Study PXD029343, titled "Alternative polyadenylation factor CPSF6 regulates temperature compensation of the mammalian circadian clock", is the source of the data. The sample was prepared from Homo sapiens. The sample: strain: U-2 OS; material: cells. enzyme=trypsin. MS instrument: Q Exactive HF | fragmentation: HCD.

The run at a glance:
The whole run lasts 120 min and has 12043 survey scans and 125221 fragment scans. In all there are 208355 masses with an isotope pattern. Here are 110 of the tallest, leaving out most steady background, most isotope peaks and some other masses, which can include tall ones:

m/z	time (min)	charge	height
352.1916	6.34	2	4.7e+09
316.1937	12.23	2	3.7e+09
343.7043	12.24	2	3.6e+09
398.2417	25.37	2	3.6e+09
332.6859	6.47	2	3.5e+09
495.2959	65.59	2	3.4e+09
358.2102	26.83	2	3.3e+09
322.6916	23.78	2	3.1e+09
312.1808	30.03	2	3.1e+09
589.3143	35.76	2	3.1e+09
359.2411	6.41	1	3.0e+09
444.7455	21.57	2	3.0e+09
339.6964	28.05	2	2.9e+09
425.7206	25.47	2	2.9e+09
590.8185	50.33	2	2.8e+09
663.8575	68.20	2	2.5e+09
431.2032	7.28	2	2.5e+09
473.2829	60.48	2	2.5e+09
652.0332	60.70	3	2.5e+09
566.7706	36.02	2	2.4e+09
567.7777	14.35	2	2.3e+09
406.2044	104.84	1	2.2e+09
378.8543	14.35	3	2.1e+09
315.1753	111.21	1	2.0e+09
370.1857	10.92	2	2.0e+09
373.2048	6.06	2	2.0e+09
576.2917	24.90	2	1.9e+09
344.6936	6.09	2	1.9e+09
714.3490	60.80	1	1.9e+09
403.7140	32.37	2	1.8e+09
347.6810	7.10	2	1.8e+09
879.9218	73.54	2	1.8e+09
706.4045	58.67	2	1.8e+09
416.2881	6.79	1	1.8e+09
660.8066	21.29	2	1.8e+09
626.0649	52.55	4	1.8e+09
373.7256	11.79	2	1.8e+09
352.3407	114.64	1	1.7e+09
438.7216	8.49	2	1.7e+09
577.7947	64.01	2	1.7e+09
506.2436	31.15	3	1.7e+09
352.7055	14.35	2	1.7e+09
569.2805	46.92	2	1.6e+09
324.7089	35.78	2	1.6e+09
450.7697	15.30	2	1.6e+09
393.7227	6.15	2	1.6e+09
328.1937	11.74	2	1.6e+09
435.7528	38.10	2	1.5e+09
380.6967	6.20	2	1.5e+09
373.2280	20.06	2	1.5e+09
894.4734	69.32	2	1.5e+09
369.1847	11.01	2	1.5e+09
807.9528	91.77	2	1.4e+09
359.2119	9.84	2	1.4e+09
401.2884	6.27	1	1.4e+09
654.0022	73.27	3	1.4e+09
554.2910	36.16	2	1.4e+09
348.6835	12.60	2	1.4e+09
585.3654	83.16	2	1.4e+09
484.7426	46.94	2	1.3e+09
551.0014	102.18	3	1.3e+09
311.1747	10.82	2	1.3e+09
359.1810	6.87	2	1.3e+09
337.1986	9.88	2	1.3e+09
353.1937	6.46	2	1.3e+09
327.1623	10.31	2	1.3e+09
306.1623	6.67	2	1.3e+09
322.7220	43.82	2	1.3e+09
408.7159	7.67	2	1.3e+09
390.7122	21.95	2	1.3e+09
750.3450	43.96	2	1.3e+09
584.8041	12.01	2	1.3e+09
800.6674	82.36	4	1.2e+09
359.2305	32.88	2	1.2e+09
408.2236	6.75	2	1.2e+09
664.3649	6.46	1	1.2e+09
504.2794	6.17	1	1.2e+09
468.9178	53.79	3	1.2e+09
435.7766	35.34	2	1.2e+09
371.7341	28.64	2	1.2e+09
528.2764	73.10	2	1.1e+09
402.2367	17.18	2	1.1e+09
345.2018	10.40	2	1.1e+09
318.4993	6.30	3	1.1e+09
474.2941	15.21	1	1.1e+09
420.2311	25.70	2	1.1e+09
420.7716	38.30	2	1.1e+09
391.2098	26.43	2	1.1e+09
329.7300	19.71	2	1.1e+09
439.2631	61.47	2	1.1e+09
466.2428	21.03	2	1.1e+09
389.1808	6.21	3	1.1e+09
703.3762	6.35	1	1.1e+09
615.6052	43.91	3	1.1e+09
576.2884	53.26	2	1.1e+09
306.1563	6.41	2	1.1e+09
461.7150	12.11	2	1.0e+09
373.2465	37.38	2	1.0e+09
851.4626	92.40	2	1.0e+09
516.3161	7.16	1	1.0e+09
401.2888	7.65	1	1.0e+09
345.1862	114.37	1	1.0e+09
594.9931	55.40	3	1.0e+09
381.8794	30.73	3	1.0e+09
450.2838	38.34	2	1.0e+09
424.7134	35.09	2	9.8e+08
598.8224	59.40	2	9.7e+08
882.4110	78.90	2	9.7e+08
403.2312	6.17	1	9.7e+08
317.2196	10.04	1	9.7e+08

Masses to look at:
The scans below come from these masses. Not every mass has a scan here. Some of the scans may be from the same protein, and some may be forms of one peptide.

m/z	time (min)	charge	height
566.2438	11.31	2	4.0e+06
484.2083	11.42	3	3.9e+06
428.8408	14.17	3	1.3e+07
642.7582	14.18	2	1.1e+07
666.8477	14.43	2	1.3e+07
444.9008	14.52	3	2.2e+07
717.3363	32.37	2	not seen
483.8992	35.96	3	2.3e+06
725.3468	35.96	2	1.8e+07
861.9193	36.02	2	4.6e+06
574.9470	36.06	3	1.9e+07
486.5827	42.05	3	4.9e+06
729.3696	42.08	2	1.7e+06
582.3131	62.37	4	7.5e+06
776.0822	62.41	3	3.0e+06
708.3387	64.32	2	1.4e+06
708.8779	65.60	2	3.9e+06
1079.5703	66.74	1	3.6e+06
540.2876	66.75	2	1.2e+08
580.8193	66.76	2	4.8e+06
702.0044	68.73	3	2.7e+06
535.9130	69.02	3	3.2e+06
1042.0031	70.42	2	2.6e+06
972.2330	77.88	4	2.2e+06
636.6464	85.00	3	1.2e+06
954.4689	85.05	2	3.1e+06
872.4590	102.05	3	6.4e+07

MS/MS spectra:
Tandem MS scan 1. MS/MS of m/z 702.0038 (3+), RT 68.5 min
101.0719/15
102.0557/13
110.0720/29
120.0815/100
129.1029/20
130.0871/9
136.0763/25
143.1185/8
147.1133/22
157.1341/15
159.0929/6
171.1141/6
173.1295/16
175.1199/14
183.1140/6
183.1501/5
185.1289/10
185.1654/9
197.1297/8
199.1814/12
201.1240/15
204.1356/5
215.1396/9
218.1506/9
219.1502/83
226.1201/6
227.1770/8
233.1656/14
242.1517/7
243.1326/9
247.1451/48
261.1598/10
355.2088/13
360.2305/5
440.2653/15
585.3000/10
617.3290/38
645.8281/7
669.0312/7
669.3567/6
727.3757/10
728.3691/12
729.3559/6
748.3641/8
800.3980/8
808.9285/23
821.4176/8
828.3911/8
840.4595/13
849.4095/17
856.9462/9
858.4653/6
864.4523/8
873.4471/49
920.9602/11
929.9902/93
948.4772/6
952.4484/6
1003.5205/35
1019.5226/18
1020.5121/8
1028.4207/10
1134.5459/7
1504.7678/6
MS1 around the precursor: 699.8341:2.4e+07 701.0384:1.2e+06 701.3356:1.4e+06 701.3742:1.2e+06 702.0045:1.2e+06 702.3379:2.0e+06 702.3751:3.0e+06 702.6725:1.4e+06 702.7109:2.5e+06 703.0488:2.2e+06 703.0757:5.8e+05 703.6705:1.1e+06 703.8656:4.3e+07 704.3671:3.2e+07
Fragment matches: 147.11 [y1 +K]; 204.14 [y2 +G]; 617.33 [y6]; 858.47 [y8 +IQ]; 828.39 [y15++]; 952.45 [y17++ +TM(+15.99)]; 201.12 [b2 +VT]; 1028.42 [b9]; 129.10 [y1-H2O]; 130.09 [y1-NH3]; 727.38 [y7-H2O]; 728.37 [y7-NH3]; 840.46 [y8-H2O]; 183.11 [b2-H2O]; 173.13 [a2]; 101.07 [imm Q]; 102.06 [imm E]; 120.08 [imm F]
Likeliest peptide: VTTM(+15.99)DAELEFAIQPNTTGK plus a sodium ion in place of a proton (+21.982 Da), site not determined, 0.40
From: Moesin (MSN, P26038) (or a close relative), if the peptide is right

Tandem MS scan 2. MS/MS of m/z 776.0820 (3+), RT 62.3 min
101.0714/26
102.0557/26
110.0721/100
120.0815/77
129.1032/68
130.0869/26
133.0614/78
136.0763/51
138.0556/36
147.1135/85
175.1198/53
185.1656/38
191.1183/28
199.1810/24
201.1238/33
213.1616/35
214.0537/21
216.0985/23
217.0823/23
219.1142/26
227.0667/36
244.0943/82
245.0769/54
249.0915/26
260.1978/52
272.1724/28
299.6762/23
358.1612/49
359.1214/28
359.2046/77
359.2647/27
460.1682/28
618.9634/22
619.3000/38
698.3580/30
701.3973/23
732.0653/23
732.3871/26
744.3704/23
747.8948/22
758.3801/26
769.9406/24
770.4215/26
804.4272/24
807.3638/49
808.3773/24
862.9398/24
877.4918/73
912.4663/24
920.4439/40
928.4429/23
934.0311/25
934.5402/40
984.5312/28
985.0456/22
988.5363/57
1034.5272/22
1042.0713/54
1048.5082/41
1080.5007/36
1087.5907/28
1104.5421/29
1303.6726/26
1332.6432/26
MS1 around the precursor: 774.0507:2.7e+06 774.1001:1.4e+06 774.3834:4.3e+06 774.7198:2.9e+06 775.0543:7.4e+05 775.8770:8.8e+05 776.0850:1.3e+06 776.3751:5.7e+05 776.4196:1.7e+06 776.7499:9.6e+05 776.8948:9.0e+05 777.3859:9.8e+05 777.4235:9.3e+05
Fragment matches: 147.11 [y1 +K]; 260.20 [y2 +I]; 359.26 [y3 +V]; 769.94 [y14++]; 877.49 [y16++ +SQ]; 934.03 [y17++ +L]; 1042.07 [y19++ +DT]; 244.09 [b2 +DQ]; 359.12 [b3 +D]; 460.17 [b4 +T]; 129.10 [y1-H2O]; 130.09 [y1-NH3]; 227.07 [b2-NH3]; 216.10 [a2]; 101.07 [imm Q]; 110.07 [imm H]; 934.54 [y17++ iso1]
Likeliest peptide: DQDTLSQHGIHDGLTVHLVIK, 0.90
From: Ubiquilin-1 (UBQLN1, Q9UMX0)
Apparently also in the isolation window: AM(+15.99)GNLQIDFADPSR (2+), giving 175.12 [y1]; 359.20 [y3]; 744.37 [b7]; 807.36 [y7]; 920.44 [y8]; 1048.51 [y9]

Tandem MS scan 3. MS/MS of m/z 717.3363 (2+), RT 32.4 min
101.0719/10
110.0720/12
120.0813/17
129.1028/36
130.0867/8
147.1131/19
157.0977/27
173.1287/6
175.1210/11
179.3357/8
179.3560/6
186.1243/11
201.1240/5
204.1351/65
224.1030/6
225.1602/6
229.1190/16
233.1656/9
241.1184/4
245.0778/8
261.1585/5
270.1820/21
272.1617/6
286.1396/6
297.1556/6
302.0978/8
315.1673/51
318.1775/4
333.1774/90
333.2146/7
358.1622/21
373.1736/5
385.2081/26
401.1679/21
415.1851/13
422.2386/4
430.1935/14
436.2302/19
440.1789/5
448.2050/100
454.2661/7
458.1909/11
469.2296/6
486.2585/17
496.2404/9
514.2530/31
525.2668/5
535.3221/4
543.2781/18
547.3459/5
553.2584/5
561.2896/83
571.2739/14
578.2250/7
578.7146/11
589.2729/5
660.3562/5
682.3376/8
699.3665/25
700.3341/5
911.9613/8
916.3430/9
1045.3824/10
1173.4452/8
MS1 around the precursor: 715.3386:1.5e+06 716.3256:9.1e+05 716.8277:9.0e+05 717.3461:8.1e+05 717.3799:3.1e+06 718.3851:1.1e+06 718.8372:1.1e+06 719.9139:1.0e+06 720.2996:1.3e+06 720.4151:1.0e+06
Fragment matches: no assignments
Likeliest peptide: unassigned

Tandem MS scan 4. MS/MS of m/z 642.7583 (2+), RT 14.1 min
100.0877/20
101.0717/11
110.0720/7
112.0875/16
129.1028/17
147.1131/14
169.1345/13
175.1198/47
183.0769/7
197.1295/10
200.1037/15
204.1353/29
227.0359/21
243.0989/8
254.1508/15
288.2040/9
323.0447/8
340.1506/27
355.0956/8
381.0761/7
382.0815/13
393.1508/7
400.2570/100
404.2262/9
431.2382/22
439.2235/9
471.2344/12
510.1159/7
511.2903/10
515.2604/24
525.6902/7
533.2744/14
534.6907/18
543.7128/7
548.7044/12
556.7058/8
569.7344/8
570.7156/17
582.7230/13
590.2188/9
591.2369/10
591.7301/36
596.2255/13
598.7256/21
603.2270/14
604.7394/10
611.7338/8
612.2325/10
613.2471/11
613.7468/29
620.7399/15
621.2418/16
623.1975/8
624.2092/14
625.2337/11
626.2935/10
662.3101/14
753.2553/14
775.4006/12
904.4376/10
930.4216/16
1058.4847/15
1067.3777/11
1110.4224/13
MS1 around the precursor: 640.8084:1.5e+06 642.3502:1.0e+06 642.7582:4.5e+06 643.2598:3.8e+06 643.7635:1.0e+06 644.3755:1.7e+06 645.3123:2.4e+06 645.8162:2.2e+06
Fragment matches: no assignments
Likeliest peptide: unknown

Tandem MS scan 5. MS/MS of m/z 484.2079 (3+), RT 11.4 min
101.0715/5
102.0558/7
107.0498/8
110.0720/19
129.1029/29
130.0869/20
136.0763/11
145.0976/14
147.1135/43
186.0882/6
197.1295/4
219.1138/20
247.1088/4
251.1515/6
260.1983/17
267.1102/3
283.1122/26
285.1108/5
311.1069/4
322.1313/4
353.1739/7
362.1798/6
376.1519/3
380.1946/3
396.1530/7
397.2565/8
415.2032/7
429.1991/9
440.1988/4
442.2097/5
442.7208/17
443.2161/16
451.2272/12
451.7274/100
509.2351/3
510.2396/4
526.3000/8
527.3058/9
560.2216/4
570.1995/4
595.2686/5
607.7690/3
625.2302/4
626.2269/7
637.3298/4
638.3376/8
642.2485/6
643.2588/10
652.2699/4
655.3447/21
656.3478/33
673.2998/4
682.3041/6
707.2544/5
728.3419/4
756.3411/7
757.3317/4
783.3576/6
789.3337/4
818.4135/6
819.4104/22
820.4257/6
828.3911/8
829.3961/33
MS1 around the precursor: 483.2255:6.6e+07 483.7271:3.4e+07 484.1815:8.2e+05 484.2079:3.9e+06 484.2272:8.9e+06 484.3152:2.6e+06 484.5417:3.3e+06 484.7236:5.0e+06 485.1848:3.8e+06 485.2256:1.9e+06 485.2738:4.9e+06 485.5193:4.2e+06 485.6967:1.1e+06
Fragment matches: 652.27 [y5]; 789.33 [y6 +H]; 145.10 [a2]; 102.06 [imm E]; 110.07 [imm H]
Likeliest peptide: TANDM(+15.99)IHAENM(+31.99)R, 0.30
From: Moesin (MSN, P26038), if the peptide is right

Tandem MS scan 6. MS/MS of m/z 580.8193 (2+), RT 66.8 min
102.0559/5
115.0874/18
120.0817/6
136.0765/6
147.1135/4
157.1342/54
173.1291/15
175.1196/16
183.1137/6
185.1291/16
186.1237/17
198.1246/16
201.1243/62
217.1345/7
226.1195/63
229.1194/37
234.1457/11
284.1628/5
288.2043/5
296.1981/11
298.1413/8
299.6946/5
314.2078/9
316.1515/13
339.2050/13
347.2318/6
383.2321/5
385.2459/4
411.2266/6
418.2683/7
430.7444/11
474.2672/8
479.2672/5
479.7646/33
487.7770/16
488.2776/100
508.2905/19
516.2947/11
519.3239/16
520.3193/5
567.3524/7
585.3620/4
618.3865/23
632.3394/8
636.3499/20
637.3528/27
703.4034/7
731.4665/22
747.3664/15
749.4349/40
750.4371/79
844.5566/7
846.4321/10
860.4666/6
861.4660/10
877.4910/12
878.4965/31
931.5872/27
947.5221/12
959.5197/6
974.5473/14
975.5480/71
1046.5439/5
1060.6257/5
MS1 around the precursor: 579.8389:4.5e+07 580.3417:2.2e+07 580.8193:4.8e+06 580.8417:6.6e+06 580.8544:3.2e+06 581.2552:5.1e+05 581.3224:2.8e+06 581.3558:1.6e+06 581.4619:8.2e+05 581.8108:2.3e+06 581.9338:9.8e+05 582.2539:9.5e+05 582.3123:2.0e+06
Fragment matches: no assignments
Likeliest peptide: no confident match
Part of the spectrum fits: AIPQLQGYLR (2+), giving 175.12 [y1]; 185.13 [b2]; 288.20 [y2]; 508.29 [y4]; 636.35 [y5]; 749.43 [y6]; 877.49 [y7]; 974.55 [y8]

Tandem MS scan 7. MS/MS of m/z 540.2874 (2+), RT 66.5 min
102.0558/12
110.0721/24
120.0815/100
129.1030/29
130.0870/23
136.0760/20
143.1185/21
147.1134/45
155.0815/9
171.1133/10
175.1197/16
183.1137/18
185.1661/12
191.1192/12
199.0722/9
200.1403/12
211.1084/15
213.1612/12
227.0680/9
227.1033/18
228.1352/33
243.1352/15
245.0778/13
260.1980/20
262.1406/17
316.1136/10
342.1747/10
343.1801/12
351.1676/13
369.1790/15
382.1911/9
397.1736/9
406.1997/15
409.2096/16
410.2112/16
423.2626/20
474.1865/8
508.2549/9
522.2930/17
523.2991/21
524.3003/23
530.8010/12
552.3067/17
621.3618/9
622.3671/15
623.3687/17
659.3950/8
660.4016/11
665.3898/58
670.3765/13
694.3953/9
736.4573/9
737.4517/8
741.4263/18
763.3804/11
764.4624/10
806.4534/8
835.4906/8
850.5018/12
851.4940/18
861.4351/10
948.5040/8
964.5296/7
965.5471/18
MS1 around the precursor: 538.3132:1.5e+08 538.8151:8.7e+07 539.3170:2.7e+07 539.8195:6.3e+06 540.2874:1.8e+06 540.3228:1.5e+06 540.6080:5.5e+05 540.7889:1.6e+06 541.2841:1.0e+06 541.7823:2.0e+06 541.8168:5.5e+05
Fragment matches: 147.11 [y1 +K]; 260.20 [y2 +L]; 423.26 [y3 +Y]; 552.31 [y4 +E]; 665.39 [y5 +L]; 764.46 [y6 +V]; 835.49 [y7 +A]; 245.08 [b2 +ED]; 316.11 [b3 +A]; 129.10 [y1-H2O]; 130.09 [y1-NH3]; 227.07 [b2-H2O]; 397.17 [b4-H2O]; 102.06 [a1]; 406.20 [int(LEY)]; 136.08 [imm Y]
Likeliest peptide: EDAVLEYLK, 0.99
From: Moesin (MSN, P26038)

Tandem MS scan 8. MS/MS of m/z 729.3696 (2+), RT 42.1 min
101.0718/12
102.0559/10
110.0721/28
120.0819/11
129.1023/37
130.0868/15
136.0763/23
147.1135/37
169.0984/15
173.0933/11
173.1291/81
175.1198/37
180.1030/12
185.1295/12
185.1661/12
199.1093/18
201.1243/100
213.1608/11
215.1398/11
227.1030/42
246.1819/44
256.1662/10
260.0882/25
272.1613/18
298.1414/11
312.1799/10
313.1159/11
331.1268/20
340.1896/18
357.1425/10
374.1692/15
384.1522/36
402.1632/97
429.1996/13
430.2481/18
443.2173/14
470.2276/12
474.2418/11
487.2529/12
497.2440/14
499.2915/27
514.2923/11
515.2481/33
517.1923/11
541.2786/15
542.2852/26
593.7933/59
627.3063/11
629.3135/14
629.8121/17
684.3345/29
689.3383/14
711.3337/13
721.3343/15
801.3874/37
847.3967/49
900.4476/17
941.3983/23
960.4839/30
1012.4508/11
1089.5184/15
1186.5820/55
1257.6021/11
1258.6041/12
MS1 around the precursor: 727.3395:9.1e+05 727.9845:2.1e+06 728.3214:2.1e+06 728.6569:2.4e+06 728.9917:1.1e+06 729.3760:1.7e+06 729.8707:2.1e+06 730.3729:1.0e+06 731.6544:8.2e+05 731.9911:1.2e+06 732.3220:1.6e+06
Fragment matches: 147.11 [y1 +K]; 246.18 [y2 +V]; 627.31 [y5 +HED]; 684.33 [y6 +G]; 847.40 [y7 +Y]; 960.48 [y8 +I]; 1089.52 [y9 +E]; 1186.58 [y10 +P]; 593.79 [y10++]; 1257.60 [y11 +A]; 629.31 [y11++]; 201.12 [b2 +SI]; 272.16 [b3 +A]; 129.10 [y1-H2O]; 130.09 [y1-NH3]; 173.13 [a2]; 169.10 [int(AP)]; 185.13 [int(IA)]; 199.11 [int(PE-CO)]; 227.10 [int(PE)]; 298.14 [int(APE)]; 340.19 [int(PEI)]; 102.06 [imm E]; 110.07 [imm H]; 136.08 [imm Y]; 629.81 [y11++ iso1]; 1258.60 [y11 iso1]
Likeliest peptide: SIAPEIYGHEDVK, 0.99
From: DNA replication licensing factor MCM7 (MCM7, P33993)

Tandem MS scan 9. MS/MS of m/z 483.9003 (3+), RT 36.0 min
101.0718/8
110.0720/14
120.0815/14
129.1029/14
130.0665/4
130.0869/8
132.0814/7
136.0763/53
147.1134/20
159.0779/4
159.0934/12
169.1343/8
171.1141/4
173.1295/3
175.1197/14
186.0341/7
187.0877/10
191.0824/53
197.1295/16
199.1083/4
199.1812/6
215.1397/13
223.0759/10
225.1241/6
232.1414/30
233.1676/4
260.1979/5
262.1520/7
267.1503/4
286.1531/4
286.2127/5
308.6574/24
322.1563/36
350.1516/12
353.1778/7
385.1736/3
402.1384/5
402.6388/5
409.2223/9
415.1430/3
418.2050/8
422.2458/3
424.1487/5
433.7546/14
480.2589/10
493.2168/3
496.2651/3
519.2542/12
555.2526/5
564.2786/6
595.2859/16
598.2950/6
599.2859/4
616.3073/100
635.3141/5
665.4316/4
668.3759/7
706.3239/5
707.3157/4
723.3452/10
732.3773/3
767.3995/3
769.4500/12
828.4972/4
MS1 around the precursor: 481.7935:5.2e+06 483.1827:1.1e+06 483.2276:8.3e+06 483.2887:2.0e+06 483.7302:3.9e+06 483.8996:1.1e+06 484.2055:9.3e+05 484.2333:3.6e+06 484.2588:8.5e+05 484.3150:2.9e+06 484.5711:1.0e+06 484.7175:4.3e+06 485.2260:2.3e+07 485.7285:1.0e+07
Fragment matches: 175.12 [y1 +R]; 322.16 [y2 +M(+15.99)]; 564.28 [y4 +EL]; 635.31 [y5 +A]; 732.38 [y6 +P]; 555.25 [b5]; 418.21 [y3-NH3]; 668.38 [y6-CH4SO]; 101.07 [imm Q]; 136.08 [imm Y]
Likeliest peptide: SPQNQYPAELM(+15.99)R, 0.99
From: DNA replication licensing factor MCM7 (MCM7, P33993)

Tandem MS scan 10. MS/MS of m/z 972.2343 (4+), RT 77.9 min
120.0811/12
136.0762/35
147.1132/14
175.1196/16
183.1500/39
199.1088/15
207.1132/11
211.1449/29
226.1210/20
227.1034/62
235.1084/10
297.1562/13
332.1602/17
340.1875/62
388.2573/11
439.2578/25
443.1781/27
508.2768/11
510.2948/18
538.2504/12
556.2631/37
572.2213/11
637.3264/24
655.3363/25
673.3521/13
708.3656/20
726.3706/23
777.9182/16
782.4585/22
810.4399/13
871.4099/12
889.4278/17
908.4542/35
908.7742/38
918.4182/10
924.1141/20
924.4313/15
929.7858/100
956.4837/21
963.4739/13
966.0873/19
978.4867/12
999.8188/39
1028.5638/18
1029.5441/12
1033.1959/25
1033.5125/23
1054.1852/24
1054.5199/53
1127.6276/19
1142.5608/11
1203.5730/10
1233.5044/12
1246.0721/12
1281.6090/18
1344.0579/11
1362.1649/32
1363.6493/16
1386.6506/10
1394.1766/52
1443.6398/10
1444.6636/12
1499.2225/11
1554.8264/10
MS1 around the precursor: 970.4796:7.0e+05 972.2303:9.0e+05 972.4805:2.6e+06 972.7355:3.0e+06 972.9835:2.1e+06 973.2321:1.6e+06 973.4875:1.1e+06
Fragment matches: 147.11 [y1 +K]; 388.26 [y3 +QL]; 782.46 [y7]; 1028.56 [y9 +M(+15.99)V]; 1127.63 [y10 +V]; 1554.83 [y15]; 777.92 [y15++]; 1246.07 [y24++]; 1281.61 [y25++ +A]; 1394.18 [y27++ +PQ]; 929.79 [y27+++]; 1499.22 [y29++ +PL]; 999.82 [y29+++]; 1054.19 [y30+++ +Y]; 443.18 [b4]; 556.26 [b5 +L]; 655.34 [b6 +V]; 726.37 [b7 +A]; 889.43 [b8 +Y]; 1362.16 [y27-CH4SO++]; 538.25 [b5-H2O]; 637.33 [b6-H2O]; 708.37 [b7-H2O]; 871.41 [b8-H2O]; 183.15 [int(PL-CO)]; 199.11 [int(TP)]; 207.11 [int(AY-CO)]; 211.14 [int(PL)]; 226.12 [int(PQ)]; 227.10 [int(PE)]; 235.11 [int(AY)]; 297.16 [int(PQA)]; 332.16 [int(AYP)]; 340.19 [int(PEL)]; 439.26 [int(PELV)]; 510.29 [int(PELVA)]; 136.08 [imm Y]; 1054.52 [y30+++ iso1]
Likeliest peptide: DTPELVAYPLPQASSSYM(+15.99)HGGNPSGSVVM(+15.99)VSGLHQLK, 0.90
From: Heterogeneous nuclear ribonucleoprotein L-like (HNRNPLL, Q8WVV9)

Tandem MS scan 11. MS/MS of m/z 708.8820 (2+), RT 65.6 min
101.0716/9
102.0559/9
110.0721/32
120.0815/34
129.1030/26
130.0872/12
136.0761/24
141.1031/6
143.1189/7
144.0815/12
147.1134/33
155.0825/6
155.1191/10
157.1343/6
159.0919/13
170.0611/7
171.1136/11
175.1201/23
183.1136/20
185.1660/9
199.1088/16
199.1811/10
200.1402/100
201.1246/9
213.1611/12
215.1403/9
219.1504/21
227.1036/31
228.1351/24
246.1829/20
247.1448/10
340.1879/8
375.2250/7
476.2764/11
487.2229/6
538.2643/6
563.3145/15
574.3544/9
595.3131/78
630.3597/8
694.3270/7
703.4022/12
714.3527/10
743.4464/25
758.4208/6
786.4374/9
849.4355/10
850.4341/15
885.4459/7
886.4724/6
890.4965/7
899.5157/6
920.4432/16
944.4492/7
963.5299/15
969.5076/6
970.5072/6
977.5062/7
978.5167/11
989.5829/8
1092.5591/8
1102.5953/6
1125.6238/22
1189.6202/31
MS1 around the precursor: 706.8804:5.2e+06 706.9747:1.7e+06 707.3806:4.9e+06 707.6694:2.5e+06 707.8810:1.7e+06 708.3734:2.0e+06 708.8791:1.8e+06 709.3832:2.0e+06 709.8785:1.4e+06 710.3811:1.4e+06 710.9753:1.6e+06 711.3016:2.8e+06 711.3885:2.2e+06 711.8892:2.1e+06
Fragment matches: 147.11 [y1 +K]; 246.18 [y2 +V]; 375.23 [y3 +E]; 476.28 [y4 +T]; 703.40 [y6 +NI]; 850.43 [y7 +M(+15.99)]; 963.53 [y8 +I]; 1092.56 [y9 +E]; 1189.62 [y10 +P]; 595.31 [y10++]; 228.14 [b2 +NL]; 714.35 [b6]; 129.10 [y1-H2O]; 130.09 [y1-NH3]; 786.44 [y7-CH4SO]; 1125.62 [y10-CH4SO]; 563.31 [y10-CH4SO++]; 200.14 [a2]; 340.19 [int(LPE)]; 487.22 [int(PEIM(+15.99))]; 102.06 [imm E]
Likeliest peptide: NLPEIM(+15.99)NITEVK, 0.99
From: EKC/KEOPS complex subunit TPRKB (TPRKB, Q9Y3C4)

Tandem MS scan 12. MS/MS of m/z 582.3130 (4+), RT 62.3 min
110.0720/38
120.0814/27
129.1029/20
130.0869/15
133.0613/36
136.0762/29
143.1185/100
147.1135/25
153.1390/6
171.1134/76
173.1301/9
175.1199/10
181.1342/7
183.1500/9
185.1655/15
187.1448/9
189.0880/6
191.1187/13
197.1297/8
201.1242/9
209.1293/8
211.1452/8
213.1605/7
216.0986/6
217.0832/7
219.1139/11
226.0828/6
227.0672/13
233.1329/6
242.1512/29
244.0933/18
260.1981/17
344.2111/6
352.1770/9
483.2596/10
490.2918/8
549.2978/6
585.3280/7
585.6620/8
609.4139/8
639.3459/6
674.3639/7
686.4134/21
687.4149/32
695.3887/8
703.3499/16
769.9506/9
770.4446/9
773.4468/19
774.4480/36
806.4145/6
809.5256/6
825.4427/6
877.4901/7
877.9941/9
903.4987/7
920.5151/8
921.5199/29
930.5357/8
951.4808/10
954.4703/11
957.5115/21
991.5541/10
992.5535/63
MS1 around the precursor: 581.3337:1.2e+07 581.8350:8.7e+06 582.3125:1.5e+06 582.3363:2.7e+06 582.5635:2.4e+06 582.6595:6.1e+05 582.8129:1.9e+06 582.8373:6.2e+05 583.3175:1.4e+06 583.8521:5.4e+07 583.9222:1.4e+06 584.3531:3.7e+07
The same neutral mass as scan 2, in a different charge state and at about the same time. Recurring here: that scan's b2, y1, y2, y14++ and y16++.
Fragment matches: 147.11 [y1 +K]; 260.20 [y2 +I]; 609.41 [y5 +HLV]; 809.53 [y7 +TV]; 769.95 [y14++]; 877.49 [y16++ +SQ]; 585.33 [y16+++]; 244.09 [b2 +DQ]; 129.10 [y1-H2O]; 130.09 [y1-NH3]; 226.08 [b2-H2O]; 227.07 [b2-NH3]; 216.10 [a2]; 110.07 [imm H]; 585.66 [y16+++ iso1]; 877.99 [y16++ iso1]
Likeliest peptide: DQDTLSQHGIHDGLTVHLVIK, 0.90
From: Ubiquilin-1 (UBQLN1, Q9UMX0)

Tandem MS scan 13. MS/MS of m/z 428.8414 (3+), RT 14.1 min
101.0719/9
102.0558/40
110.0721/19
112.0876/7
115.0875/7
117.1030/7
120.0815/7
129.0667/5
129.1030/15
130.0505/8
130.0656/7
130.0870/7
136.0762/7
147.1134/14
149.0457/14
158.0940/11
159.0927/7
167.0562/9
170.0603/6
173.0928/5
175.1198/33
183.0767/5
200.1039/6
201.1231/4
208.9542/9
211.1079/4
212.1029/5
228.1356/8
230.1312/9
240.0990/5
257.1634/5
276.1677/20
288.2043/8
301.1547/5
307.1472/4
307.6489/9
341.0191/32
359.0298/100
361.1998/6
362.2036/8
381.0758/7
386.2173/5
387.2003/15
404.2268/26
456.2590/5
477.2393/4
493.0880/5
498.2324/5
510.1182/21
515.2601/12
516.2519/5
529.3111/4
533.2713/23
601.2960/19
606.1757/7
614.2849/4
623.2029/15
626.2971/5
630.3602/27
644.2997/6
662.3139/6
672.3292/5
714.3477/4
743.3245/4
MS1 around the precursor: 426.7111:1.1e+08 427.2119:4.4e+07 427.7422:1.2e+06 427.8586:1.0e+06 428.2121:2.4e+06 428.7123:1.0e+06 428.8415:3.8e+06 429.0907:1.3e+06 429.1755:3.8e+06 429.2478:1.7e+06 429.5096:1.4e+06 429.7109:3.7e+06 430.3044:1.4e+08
Fragment matches: 175.12 [y1 +R]; 276.17 [y2 +T]; 404.23 [y3 +Q]; 533.27 [y4 +E]; 662.31 [y5 +E]; 200.10 [b2 +AQ]; 510.12 [b4 +QE(+52.91)]; 623.20 [b5 +L]; 158.09 [y1-NH3]; 386.22 [y3-H2O]; 387.20 [y3-NH3]; 515.26 [y4-H2O]; 644.30 [y5-H2O]; 183.08 [b2-NH3]; 493.09 [b4-NH3]; 606.18 [b5-NH3]; 101.07 [imm Q]; 102.06 [imm E]; 112.09 [imm R-NH3]
Likeliest peptide: AQQELEEQTR with an iron(III) ion in place of three protons (+52.911 Da); the site is not settled, 0.90
From: Moesin (MSN, P26038)

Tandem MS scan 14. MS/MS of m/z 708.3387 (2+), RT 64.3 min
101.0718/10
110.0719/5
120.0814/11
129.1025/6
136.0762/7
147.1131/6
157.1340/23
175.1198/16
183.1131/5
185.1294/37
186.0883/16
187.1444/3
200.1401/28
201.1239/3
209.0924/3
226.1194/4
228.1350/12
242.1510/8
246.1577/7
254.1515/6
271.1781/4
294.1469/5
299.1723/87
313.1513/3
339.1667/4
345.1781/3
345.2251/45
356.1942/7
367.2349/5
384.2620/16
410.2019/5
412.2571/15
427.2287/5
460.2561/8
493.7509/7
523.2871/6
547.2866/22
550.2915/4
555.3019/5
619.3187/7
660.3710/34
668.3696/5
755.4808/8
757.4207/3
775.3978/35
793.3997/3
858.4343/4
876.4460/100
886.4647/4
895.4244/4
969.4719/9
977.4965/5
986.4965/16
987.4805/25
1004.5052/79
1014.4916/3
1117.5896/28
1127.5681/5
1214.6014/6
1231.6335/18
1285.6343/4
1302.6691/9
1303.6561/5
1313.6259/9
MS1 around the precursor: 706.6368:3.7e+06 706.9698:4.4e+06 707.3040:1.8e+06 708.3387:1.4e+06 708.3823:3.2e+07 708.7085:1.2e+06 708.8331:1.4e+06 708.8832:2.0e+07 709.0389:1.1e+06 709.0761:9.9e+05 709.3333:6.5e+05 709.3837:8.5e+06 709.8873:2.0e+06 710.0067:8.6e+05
Fragment matches: 147.11 [y1 +K]; 294.15 [y2 +M(+15.99)]; 619.32 [y5 +PLD]; 895.42 [y7 +FE]; 209.09 [b2 +(-17.03)-QP]; 129.10 [y1-H2O]; 345.18 [y3-CH4SO]; 101.07 [imm Q]; 120.08 [imm F]
Likeliest peptide: (-17.03)-QPPSQFEPLDM(+15.99)K, 0.90
From: DNA replication licensing factor MCM7 (MCM7, P33993)

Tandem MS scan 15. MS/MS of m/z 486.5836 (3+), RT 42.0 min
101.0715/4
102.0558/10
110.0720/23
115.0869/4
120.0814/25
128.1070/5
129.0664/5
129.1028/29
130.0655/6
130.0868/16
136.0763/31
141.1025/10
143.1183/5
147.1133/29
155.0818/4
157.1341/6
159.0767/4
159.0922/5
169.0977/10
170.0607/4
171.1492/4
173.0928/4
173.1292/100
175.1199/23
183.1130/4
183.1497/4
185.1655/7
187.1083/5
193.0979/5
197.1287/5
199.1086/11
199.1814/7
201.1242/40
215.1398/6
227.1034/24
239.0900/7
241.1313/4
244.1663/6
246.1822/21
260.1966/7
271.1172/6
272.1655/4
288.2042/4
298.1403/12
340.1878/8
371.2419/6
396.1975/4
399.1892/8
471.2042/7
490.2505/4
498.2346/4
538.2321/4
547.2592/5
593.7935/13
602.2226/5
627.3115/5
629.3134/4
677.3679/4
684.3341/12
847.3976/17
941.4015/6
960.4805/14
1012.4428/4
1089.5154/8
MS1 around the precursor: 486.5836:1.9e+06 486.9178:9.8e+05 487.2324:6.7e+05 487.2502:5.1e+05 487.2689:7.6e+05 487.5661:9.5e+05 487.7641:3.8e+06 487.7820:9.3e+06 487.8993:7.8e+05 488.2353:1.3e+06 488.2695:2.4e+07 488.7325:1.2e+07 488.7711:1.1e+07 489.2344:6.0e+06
The same neutral mass as scan 8, at another charge and at about the same time. The peaks in common include that scan's y2, y5, y6, y7, y8, y9, y10++ and y11++.
Fragment matches: 147.11 [y1 +K]; 246.18 [y2 +V]; 490.25 [y4 +ED]; 627.31 [y5 +H]; 684.33 [y6 +G]; 847.40 [y7 +Y]; 960.48 [y8 +I]; 1089.52 [y9 +E]; 593.79 [y10++ +P]; 396.20 [y10+++]; 629.31 [y11++ +A]; 201.12 [b2 +SI]; 129.10 [y1-H2O]; 130.09 [y1-NH3]; 183.11 [b2-H2O]; 173.13 [a2]; 244.17 [a3]; 141.10 [int(AP-CO)]; 169.10 [int(AP)]; 199.11 [int(PE-CO)]; 227.10 [int(PE)]; 298.14 [int(APE)]; 340.19 [int(PEI)]; 102.06 [imm E]; 110.07 [imm H]; 136.08 [imm Y]
Likeliest peptide: SIAPEIYGHEDVK, 0.99
From: DNA replication licensing factor MCM7 (MCM7, P33993)

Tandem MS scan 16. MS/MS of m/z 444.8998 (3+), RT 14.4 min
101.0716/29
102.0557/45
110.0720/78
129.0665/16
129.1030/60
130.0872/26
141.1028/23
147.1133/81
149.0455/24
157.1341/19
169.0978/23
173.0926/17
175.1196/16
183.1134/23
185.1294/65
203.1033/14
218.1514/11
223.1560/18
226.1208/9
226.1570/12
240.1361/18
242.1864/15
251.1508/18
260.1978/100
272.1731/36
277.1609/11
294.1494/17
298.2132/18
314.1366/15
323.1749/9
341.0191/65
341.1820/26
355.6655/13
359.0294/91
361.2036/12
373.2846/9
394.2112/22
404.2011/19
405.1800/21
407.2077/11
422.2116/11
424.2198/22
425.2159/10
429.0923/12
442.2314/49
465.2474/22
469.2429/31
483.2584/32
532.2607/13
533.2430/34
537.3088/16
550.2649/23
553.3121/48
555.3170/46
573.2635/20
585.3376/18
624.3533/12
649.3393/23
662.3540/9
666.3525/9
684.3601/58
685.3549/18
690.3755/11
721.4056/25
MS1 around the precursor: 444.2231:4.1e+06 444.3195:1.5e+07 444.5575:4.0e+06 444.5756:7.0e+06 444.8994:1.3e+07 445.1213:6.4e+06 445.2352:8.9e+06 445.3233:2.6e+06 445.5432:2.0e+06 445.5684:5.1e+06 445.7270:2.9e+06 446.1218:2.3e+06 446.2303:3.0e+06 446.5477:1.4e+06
Fragment matches: 147.11 [y1 +K]; 294.15 [y2 +M(+15.99)]; 422.21 [y3 +Q]; 550.26 [y4 +Q]; 649.34 [y5 +V]; 226.16 [b2 +KP]; 341.18 [b3 +D]; 442.23 [b4 +T]; 555.32 [b5 +I]; 684.36 [b6 +E]; 129.10 [y1-H2O]; 130.09 [y1-NH3]; 404.20 [y3-H2O]; 405.18 [y3-NH3]; 532.26 [y4-H2O]; 533.24 [y4-NH3]; 585.34 [y5-CH4SO]; 323.17 [b3-H2O]; 424.22 [b4-H2O]; 537.31 [b5-H2O]; 666.35 [b6-H2O]; 314.14 [int(PDT)]; 101.07 [imm Q]; 102.06 [imm E]
Likeliest peptide: KPDTIEVQQM(+15.99)K, 0.99
From: Moesin (MSN, P26038) (or a close relative)
Apparently also in the isolation window: GAPAAATAPAPTAHK (3+), giving 129.07 [b2]; 226.12 [b3]; 553.31 [y5]; 624.35 [y6]; 721.41 [y7]

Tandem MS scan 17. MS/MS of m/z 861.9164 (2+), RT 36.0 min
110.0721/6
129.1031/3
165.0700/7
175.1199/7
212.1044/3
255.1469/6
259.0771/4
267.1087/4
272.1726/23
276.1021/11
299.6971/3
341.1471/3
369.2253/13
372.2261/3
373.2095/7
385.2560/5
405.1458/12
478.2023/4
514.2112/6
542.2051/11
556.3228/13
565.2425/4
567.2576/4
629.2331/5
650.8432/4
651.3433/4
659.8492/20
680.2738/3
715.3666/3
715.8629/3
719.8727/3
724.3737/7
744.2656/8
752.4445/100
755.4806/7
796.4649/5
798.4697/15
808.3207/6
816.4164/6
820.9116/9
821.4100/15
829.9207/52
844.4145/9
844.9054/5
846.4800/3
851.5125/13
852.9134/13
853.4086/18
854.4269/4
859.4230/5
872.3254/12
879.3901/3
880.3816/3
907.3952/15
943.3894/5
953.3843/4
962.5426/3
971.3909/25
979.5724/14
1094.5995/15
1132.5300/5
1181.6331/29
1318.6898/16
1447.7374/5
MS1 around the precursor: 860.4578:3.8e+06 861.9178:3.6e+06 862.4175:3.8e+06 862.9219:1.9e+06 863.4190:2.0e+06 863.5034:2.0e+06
Fragment matches: 175.12 [y1 +R]; 272.17 [y2 +P]; 385.26 [y3 +I]; 556.32 [y5 +GN]; 752.44 [y7 +PV]; 851.51 [y8 +V]; 979.57 [y9 +Q]; 1094.60 [y10 +D]; 1181.63 [y11 +S]; 1318.69 [y12 +H]; 659.85 [y12++]; 1447.74 [y13 +E]; 724.37 [y13++]; 276.10 [b2 +M(+15.99)Q]; 405.15 [b3 +E]; 542.21 [b4 +H]; 629.23 [b5 +S]; 744.27 [b6 +D]; 872.33 [b7 +Q]; 971.39 [b8 +V]; 255.15 [y2-NH3]; 962.54 [y9-NH3]; 650.84 [y12-H2O++]; 715.37 [y13-H2O++]; 715.86 [y13-NH3++]; 212.10 [b2-CH4SO]; 259.08 [b2-NH3]; 341.15 [b3-CH4SO]; 565.24 [b5-CH4SO]; 808.32 [b7-CH4SO]; 907.40 [b8-CH4SO]; 953.38 [b8-H2O]; 514.21 [a4]; 829.92 [precursor-CH4SO++]; 852.91 [precursor-H2O++]; 853.41 [precursor-NH3++]; 267.11 [int(EH)]; 110.07 [imm H]; 651.34 [y12-H2O++ iso1]
Likeliest peptide: M(+15.99)QEHSDQVPVGNIPR, 0.99
From: DNA replication licensing factor MCM7 (MCM7, P33993)

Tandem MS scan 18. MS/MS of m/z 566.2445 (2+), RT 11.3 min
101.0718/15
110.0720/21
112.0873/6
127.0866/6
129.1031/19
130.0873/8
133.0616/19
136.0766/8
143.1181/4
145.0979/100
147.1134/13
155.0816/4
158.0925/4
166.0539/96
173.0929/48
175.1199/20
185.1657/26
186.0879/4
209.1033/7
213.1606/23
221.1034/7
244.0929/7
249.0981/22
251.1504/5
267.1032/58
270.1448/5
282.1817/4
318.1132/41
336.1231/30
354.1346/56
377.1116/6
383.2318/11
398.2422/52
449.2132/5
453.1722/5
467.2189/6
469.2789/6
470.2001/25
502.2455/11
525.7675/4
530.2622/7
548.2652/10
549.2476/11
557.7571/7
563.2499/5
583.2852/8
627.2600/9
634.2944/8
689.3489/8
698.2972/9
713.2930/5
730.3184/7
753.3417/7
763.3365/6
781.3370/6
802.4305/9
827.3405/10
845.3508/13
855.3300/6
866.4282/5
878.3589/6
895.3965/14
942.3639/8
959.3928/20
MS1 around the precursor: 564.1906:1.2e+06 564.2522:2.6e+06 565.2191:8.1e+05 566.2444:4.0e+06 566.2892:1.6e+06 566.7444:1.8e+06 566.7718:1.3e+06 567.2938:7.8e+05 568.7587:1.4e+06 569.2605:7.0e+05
Fragment matches: 133.06 [y1 +N]; 470.20 [y4 +HAE]; 583.29 [y5 +I]; 730.32 [y6 +M(+15.99)]; 845.35 [y7 +D]; 959.39 [y8 +N]; 173.09 [b2 +TA]; 244.09 [y2-H2O]; 453.17 [y4-NH3]; 713.29 [y6-NH3]; 827.34 [y7-H2O]; 895.40 [y8-CH4SO]; 942.36 [y8-NH3]; 155.08 [b2-H2O]; 781.34 [b7-H2O]; 145.10 [a2]; 377.11 [int(NDM(+15.99))]; 110.07 [imm H]
Likeliest peptide: TANDM(+15.99)IHAEN, 0.99
From: Moesin (MSN, P26038)

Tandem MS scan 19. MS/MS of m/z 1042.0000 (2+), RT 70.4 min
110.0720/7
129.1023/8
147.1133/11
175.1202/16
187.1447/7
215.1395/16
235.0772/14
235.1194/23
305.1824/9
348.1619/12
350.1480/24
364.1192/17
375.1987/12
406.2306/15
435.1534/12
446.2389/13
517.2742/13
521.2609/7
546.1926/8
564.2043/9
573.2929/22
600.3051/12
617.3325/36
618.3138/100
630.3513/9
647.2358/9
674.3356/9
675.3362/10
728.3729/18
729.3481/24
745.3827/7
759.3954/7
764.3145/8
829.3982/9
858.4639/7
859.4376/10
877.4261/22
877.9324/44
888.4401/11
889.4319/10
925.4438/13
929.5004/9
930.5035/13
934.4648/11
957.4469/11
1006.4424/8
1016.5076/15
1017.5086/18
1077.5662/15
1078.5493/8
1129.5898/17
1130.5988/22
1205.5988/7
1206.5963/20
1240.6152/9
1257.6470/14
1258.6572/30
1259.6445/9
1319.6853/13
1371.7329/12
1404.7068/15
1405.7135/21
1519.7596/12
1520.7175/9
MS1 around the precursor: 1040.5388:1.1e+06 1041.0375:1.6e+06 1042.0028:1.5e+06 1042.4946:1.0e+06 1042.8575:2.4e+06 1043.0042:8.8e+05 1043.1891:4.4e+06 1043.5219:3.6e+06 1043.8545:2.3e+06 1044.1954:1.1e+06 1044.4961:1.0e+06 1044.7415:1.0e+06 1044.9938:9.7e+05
Fragment matches: 147.11 [y1 +K]; 305.18 [y3 +TG]; 406.23 [y4 +T]; 521.26 [y5 +N(+0.98)]; 618.31 [y6 +P]; 859.44 [y8 +IQ]; 930.50 [y9 +A]; 1077.57 [y10 +F]; 1206.60 [y11 +E]; 1319.69 [y12 +L]; 1519.76 [y14 +AE]; 764.31 [b7]; 1006.44 [b9 +LE]; 129.10 [y1-H2O]; 600.31 [y6-H2O]; 729.35 [y7-NH3]; 364.12 [int(TM(+15.99)D)]; 435.15 [int(TM(+15.99)DA)]
Likeliest peptide: VTTM(+15.99)DAELEFAIQPN(+0.98)TTGK, 0.90
From: Moesin (MSN, P26038) (or a close relative)

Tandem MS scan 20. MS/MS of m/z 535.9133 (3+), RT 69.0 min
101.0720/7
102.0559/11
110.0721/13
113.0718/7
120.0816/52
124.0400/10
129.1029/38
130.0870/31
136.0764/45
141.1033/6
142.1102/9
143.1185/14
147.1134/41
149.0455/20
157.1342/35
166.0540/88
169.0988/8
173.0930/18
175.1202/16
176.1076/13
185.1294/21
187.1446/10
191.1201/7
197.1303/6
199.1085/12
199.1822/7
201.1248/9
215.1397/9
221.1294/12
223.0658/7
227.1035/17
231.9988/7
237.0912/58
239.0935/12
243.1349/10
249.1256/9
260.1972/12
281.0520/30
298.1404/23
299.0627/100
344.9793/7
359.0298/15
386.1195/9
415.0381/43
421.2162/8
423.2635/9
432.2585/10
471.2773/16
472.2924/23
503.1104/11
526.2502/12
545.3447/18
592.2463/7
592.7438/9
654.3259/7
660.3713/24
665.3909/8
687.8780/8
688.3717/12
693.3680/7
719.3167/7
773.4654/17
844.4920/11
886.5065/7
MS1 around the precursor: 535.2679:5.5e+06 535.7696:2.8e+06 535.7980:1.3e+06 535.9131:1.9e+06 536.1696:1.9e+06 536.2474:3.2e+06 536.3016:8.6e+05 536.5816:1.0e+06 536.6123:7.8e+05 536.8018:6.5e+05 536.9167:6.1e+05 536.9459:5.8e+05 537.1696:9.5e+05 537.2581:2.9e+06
Fragment matches: 147.11 [y1 +K]; 260.20 [y2 +L]; 423.26 [y3 +Y]; 665.39 [y5 +LE]; 386.12 [b6++]; 592.25 [b10++]; 129.10 [y1-H2O]; 130.09 [y1-NH3]; 102.06 [imm E]; 136.08 [imm Y]; 592.74 [b10++ iso1]
Likeliest peptide: GM(+15.99)LREDAVLEYLK and an iron(III) ion in place of three protons (+52.911 Da), position not fixed by the fragments, 0.40
From: Moesin (MSN, P26038), if the peptide is right

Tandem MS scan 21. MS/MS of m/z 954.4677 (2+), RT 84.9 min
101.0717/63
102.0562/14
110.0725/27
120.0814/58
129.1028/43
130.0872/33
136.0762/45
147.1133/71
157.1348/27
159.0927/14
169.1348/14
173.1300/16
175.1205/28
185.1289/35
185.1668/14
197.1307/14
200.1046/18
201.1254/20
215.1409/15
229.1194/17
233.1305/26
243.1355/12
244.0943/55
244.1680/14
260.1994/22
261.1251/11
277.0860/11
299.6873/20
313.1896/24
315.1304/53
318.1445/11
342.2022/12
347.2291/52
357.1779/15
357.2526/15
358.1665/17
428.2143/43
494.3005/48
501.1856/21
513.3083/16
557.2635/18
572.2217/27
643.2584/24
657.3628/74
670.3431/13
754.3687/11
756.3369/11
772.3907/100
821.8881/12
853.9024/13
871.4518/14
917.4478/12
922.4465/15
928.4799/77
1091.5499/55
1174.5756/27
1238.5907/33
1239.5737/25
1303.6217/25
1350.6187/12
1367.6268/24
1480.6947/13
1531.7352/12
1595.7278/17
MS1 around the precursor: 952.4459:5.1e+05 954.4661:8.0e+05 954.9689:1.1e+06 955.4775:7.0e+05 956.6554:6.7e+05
Fragment matches: 147.11 [y1 +K]; 260.20 [y2 +I]; 347.23 [y3 +S]; 494.30 [y4 +F]; 657.36 [y5 +Y]; 772.39 [y6 +N(+0.98)]; 871.45 [y7 +V]; 928.48 [y8 +G]; 1091.55 [y9 +Y]; 1238.59 [y10 +M(+15.99)]; 1367.63 [y11 +E]; 1480.69 [y12 +L]; 1595.73 [y13 +D]; 185.13 [b2 +IA]; 313.19 [b3 +Q]; 428.21 [b4 +D]; 670.34 [b6 +LE]; 129.10 [y1-H2O]; 130.09 [y1-NH3]; 754.37 [y6-H2O]; 1174.58 [y10-CH4SO]; 1303.62 [y11-CH4SO]; 1350.62 [y11-NH3]; 1531.74 [y13-CH4SO]; 157.13 [a2]; 173.13 [int(SI-CO)]; 200.10 [int(AQ)]; 201.13 [int(SI)]; 215.14 [int(LE-CO)]; 229.12 [int(DL)]; 243.14 [int(LE)]; 244.09 [int(QD)]; 277.09 [int(EM(+15.99))]; 315.13 [int(AQD)]; 357.18 [int(QDL)]; 101.07 [imm Q]; 102.06 [imm E]; 120.08 [imm F]; 136.08 [imm Y]
Likeliest peptide: IAQDLEM(+15.99)YGVN(+0.98)YFSIK, 0.99
From: Moesin (MSN, P26038)

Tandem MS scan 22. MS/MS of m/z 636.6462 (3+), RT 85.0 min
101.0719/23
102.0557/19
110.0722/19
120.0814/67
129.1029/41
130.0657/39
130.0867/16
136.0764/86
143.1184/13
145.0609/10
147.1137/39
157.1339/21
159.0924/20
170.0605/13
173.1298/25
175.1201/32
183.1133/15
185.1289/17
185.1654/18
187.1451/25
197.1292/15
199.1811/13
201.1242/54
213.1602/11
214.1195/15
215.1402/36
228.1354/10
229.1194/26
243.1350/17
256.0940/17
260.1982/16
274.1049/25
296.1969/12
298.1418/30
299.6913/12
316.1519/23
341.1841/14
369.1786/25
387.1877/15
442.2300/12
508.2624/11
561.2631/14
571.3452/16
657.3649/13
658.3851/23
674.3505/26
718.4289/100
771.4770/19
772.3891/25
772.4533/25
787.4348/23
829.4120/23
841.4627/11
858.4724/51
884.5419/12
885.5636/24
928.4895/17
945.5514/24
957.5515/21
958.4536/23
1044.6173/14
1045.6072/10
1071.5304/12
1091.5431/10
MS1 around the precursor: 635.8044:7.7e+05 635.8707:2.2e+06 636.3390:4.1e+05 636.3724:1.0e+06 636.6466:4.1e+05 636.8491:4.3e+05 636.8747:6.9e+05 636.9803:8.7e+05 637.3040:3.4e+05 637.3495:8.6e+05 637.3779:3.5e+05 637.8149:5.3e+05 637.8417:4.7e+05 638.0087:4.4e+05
The same neutral mass as scan 21, at another charge and at about the same time. Recurring here: scan 21's b2, y1, y2, y5, y6, y8 and y9.
Fragment matches: 147.11 [y1 +K]; 260.20 [y2 +I]; 657.36 [y5 +YFS]; 772.39 [y6 +N(+0.98)]; 928.49 [y8 +GV]; 1091.54 [y9 +Y]; 185.13 [b2 +IA]; 129.10 [y1-H2O]; 130.09 [y1-NH3]; 157.13 [a2]; 101.07 [imm Q]; 102.06 [imm E]; 120.08 [imm F]; 136.08 [imm Y]
Likeliest peptide: IAQDLEM(+15.99)YGVN(+0.98)YFSIK, 0.85
From: Moesin (MSN, P26038)

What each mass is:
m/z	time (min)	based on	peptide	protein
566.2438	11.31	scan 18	TANDM(+15.99)IHAEN	MSN
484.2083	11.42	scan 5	TANDM(+15.99)IHAENM(+31.99)R (only a guess)	MSN, if the peptide is right
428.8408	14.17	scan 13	AQQELEEQTR with an iron(III) ion in place of three protons (+52.911 Da); the site is not settled	MSN
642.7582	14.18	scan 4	unknown	-
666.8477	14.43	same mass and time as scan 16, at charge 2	KPDTIEVQQM(+15.99)K	MSN (or a close relative)
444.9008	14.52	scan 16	KPDTIEVQQM(+15.99)K	MSN (or a close relative)
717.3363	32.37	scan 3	unknown	-
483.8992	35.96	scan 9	SPQNQYPAELM(+15.99)R	MCM7
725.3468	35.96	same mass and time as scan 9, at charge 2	SPQNQYPAELM(+15.99)R	MCM7
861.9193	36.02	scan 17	M(+15.99)QEHSDQVPVGNIPR	MCM7
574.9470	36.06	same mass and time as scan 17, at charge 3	M(+15.99)QEHSDQVPVGNIPR	MCM7
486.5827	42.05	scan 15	SIAPEIYGHEDVK	MCM7
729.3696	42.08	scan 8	SIAPEIYGHEDVK	MCM7
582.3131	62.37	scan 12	DQDTLSQHGIHDGLTVHLVIK	UBQLN1
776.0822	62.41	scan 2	DQDTLSQHGIHDGLTVHLVIK	UBQLN1
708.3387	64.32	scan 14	(-17.03)-QPPSQFEPLDM(+15.99)K	MCM7
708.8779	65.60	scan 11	NLPEIM(+15.99)NITEVK	TPRKB
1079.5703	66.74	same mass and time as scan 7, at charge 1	EDAVLEYLK	MSN
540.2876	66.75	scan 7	EDAVLEYLK	MSN
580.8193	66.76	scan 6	unknown	-
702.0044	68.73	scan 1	VTTM(+15.99)DAELEFAIQPNTTGK with a sodium ion in place of a proton (+21.982 Da); the site is not settled (only a guess)	MSN (or a close relative), if the peptide is right
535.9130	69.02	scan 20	GM(+15.99)LREDAVLEYLK + an iron(III) ion in place of three protons (+52.911 Da) (site open) (only a guess)	MSN, if the peptide is right
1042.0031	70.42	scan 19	VTTM(+15.99)DAELEFAIQPN(+0.98)TTGK	MSN (or a close relative)
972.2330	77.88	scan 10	DTPELVAYPLPQASSSYM(+15.99)HGGNPSGSVVM(+15.99)VSGLHQLK	HNRNPLL
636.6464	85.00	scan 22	IAQDLEM(+15.99)YGVN(+0.98)YFSIK	MSN
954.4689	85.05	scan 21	IAQDLEM(+15.99)YGVN(+0.98)YFSIK	MSN
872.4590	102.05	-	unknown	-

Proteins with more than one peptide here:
- Scans 7, 13, 16, 18, 19, 21 and 22: 6 peptides of Moesin (MSN, P26038). These scans cover residues 9-27, 185-209, 296-306, 361-370 and 539-548 of its 577 residues. 2 of the peptides could also come from a close relative. Scans 1, 5 and 20 may belong here too.
- Scans 8, 9, 14, 15 and 17: 4 peptides of DNA replication licensing factor MCM7 (MCM7, P33993). These scans cover residues 121-132, 237-251, 339-351 and 546-557 of its 719 residues.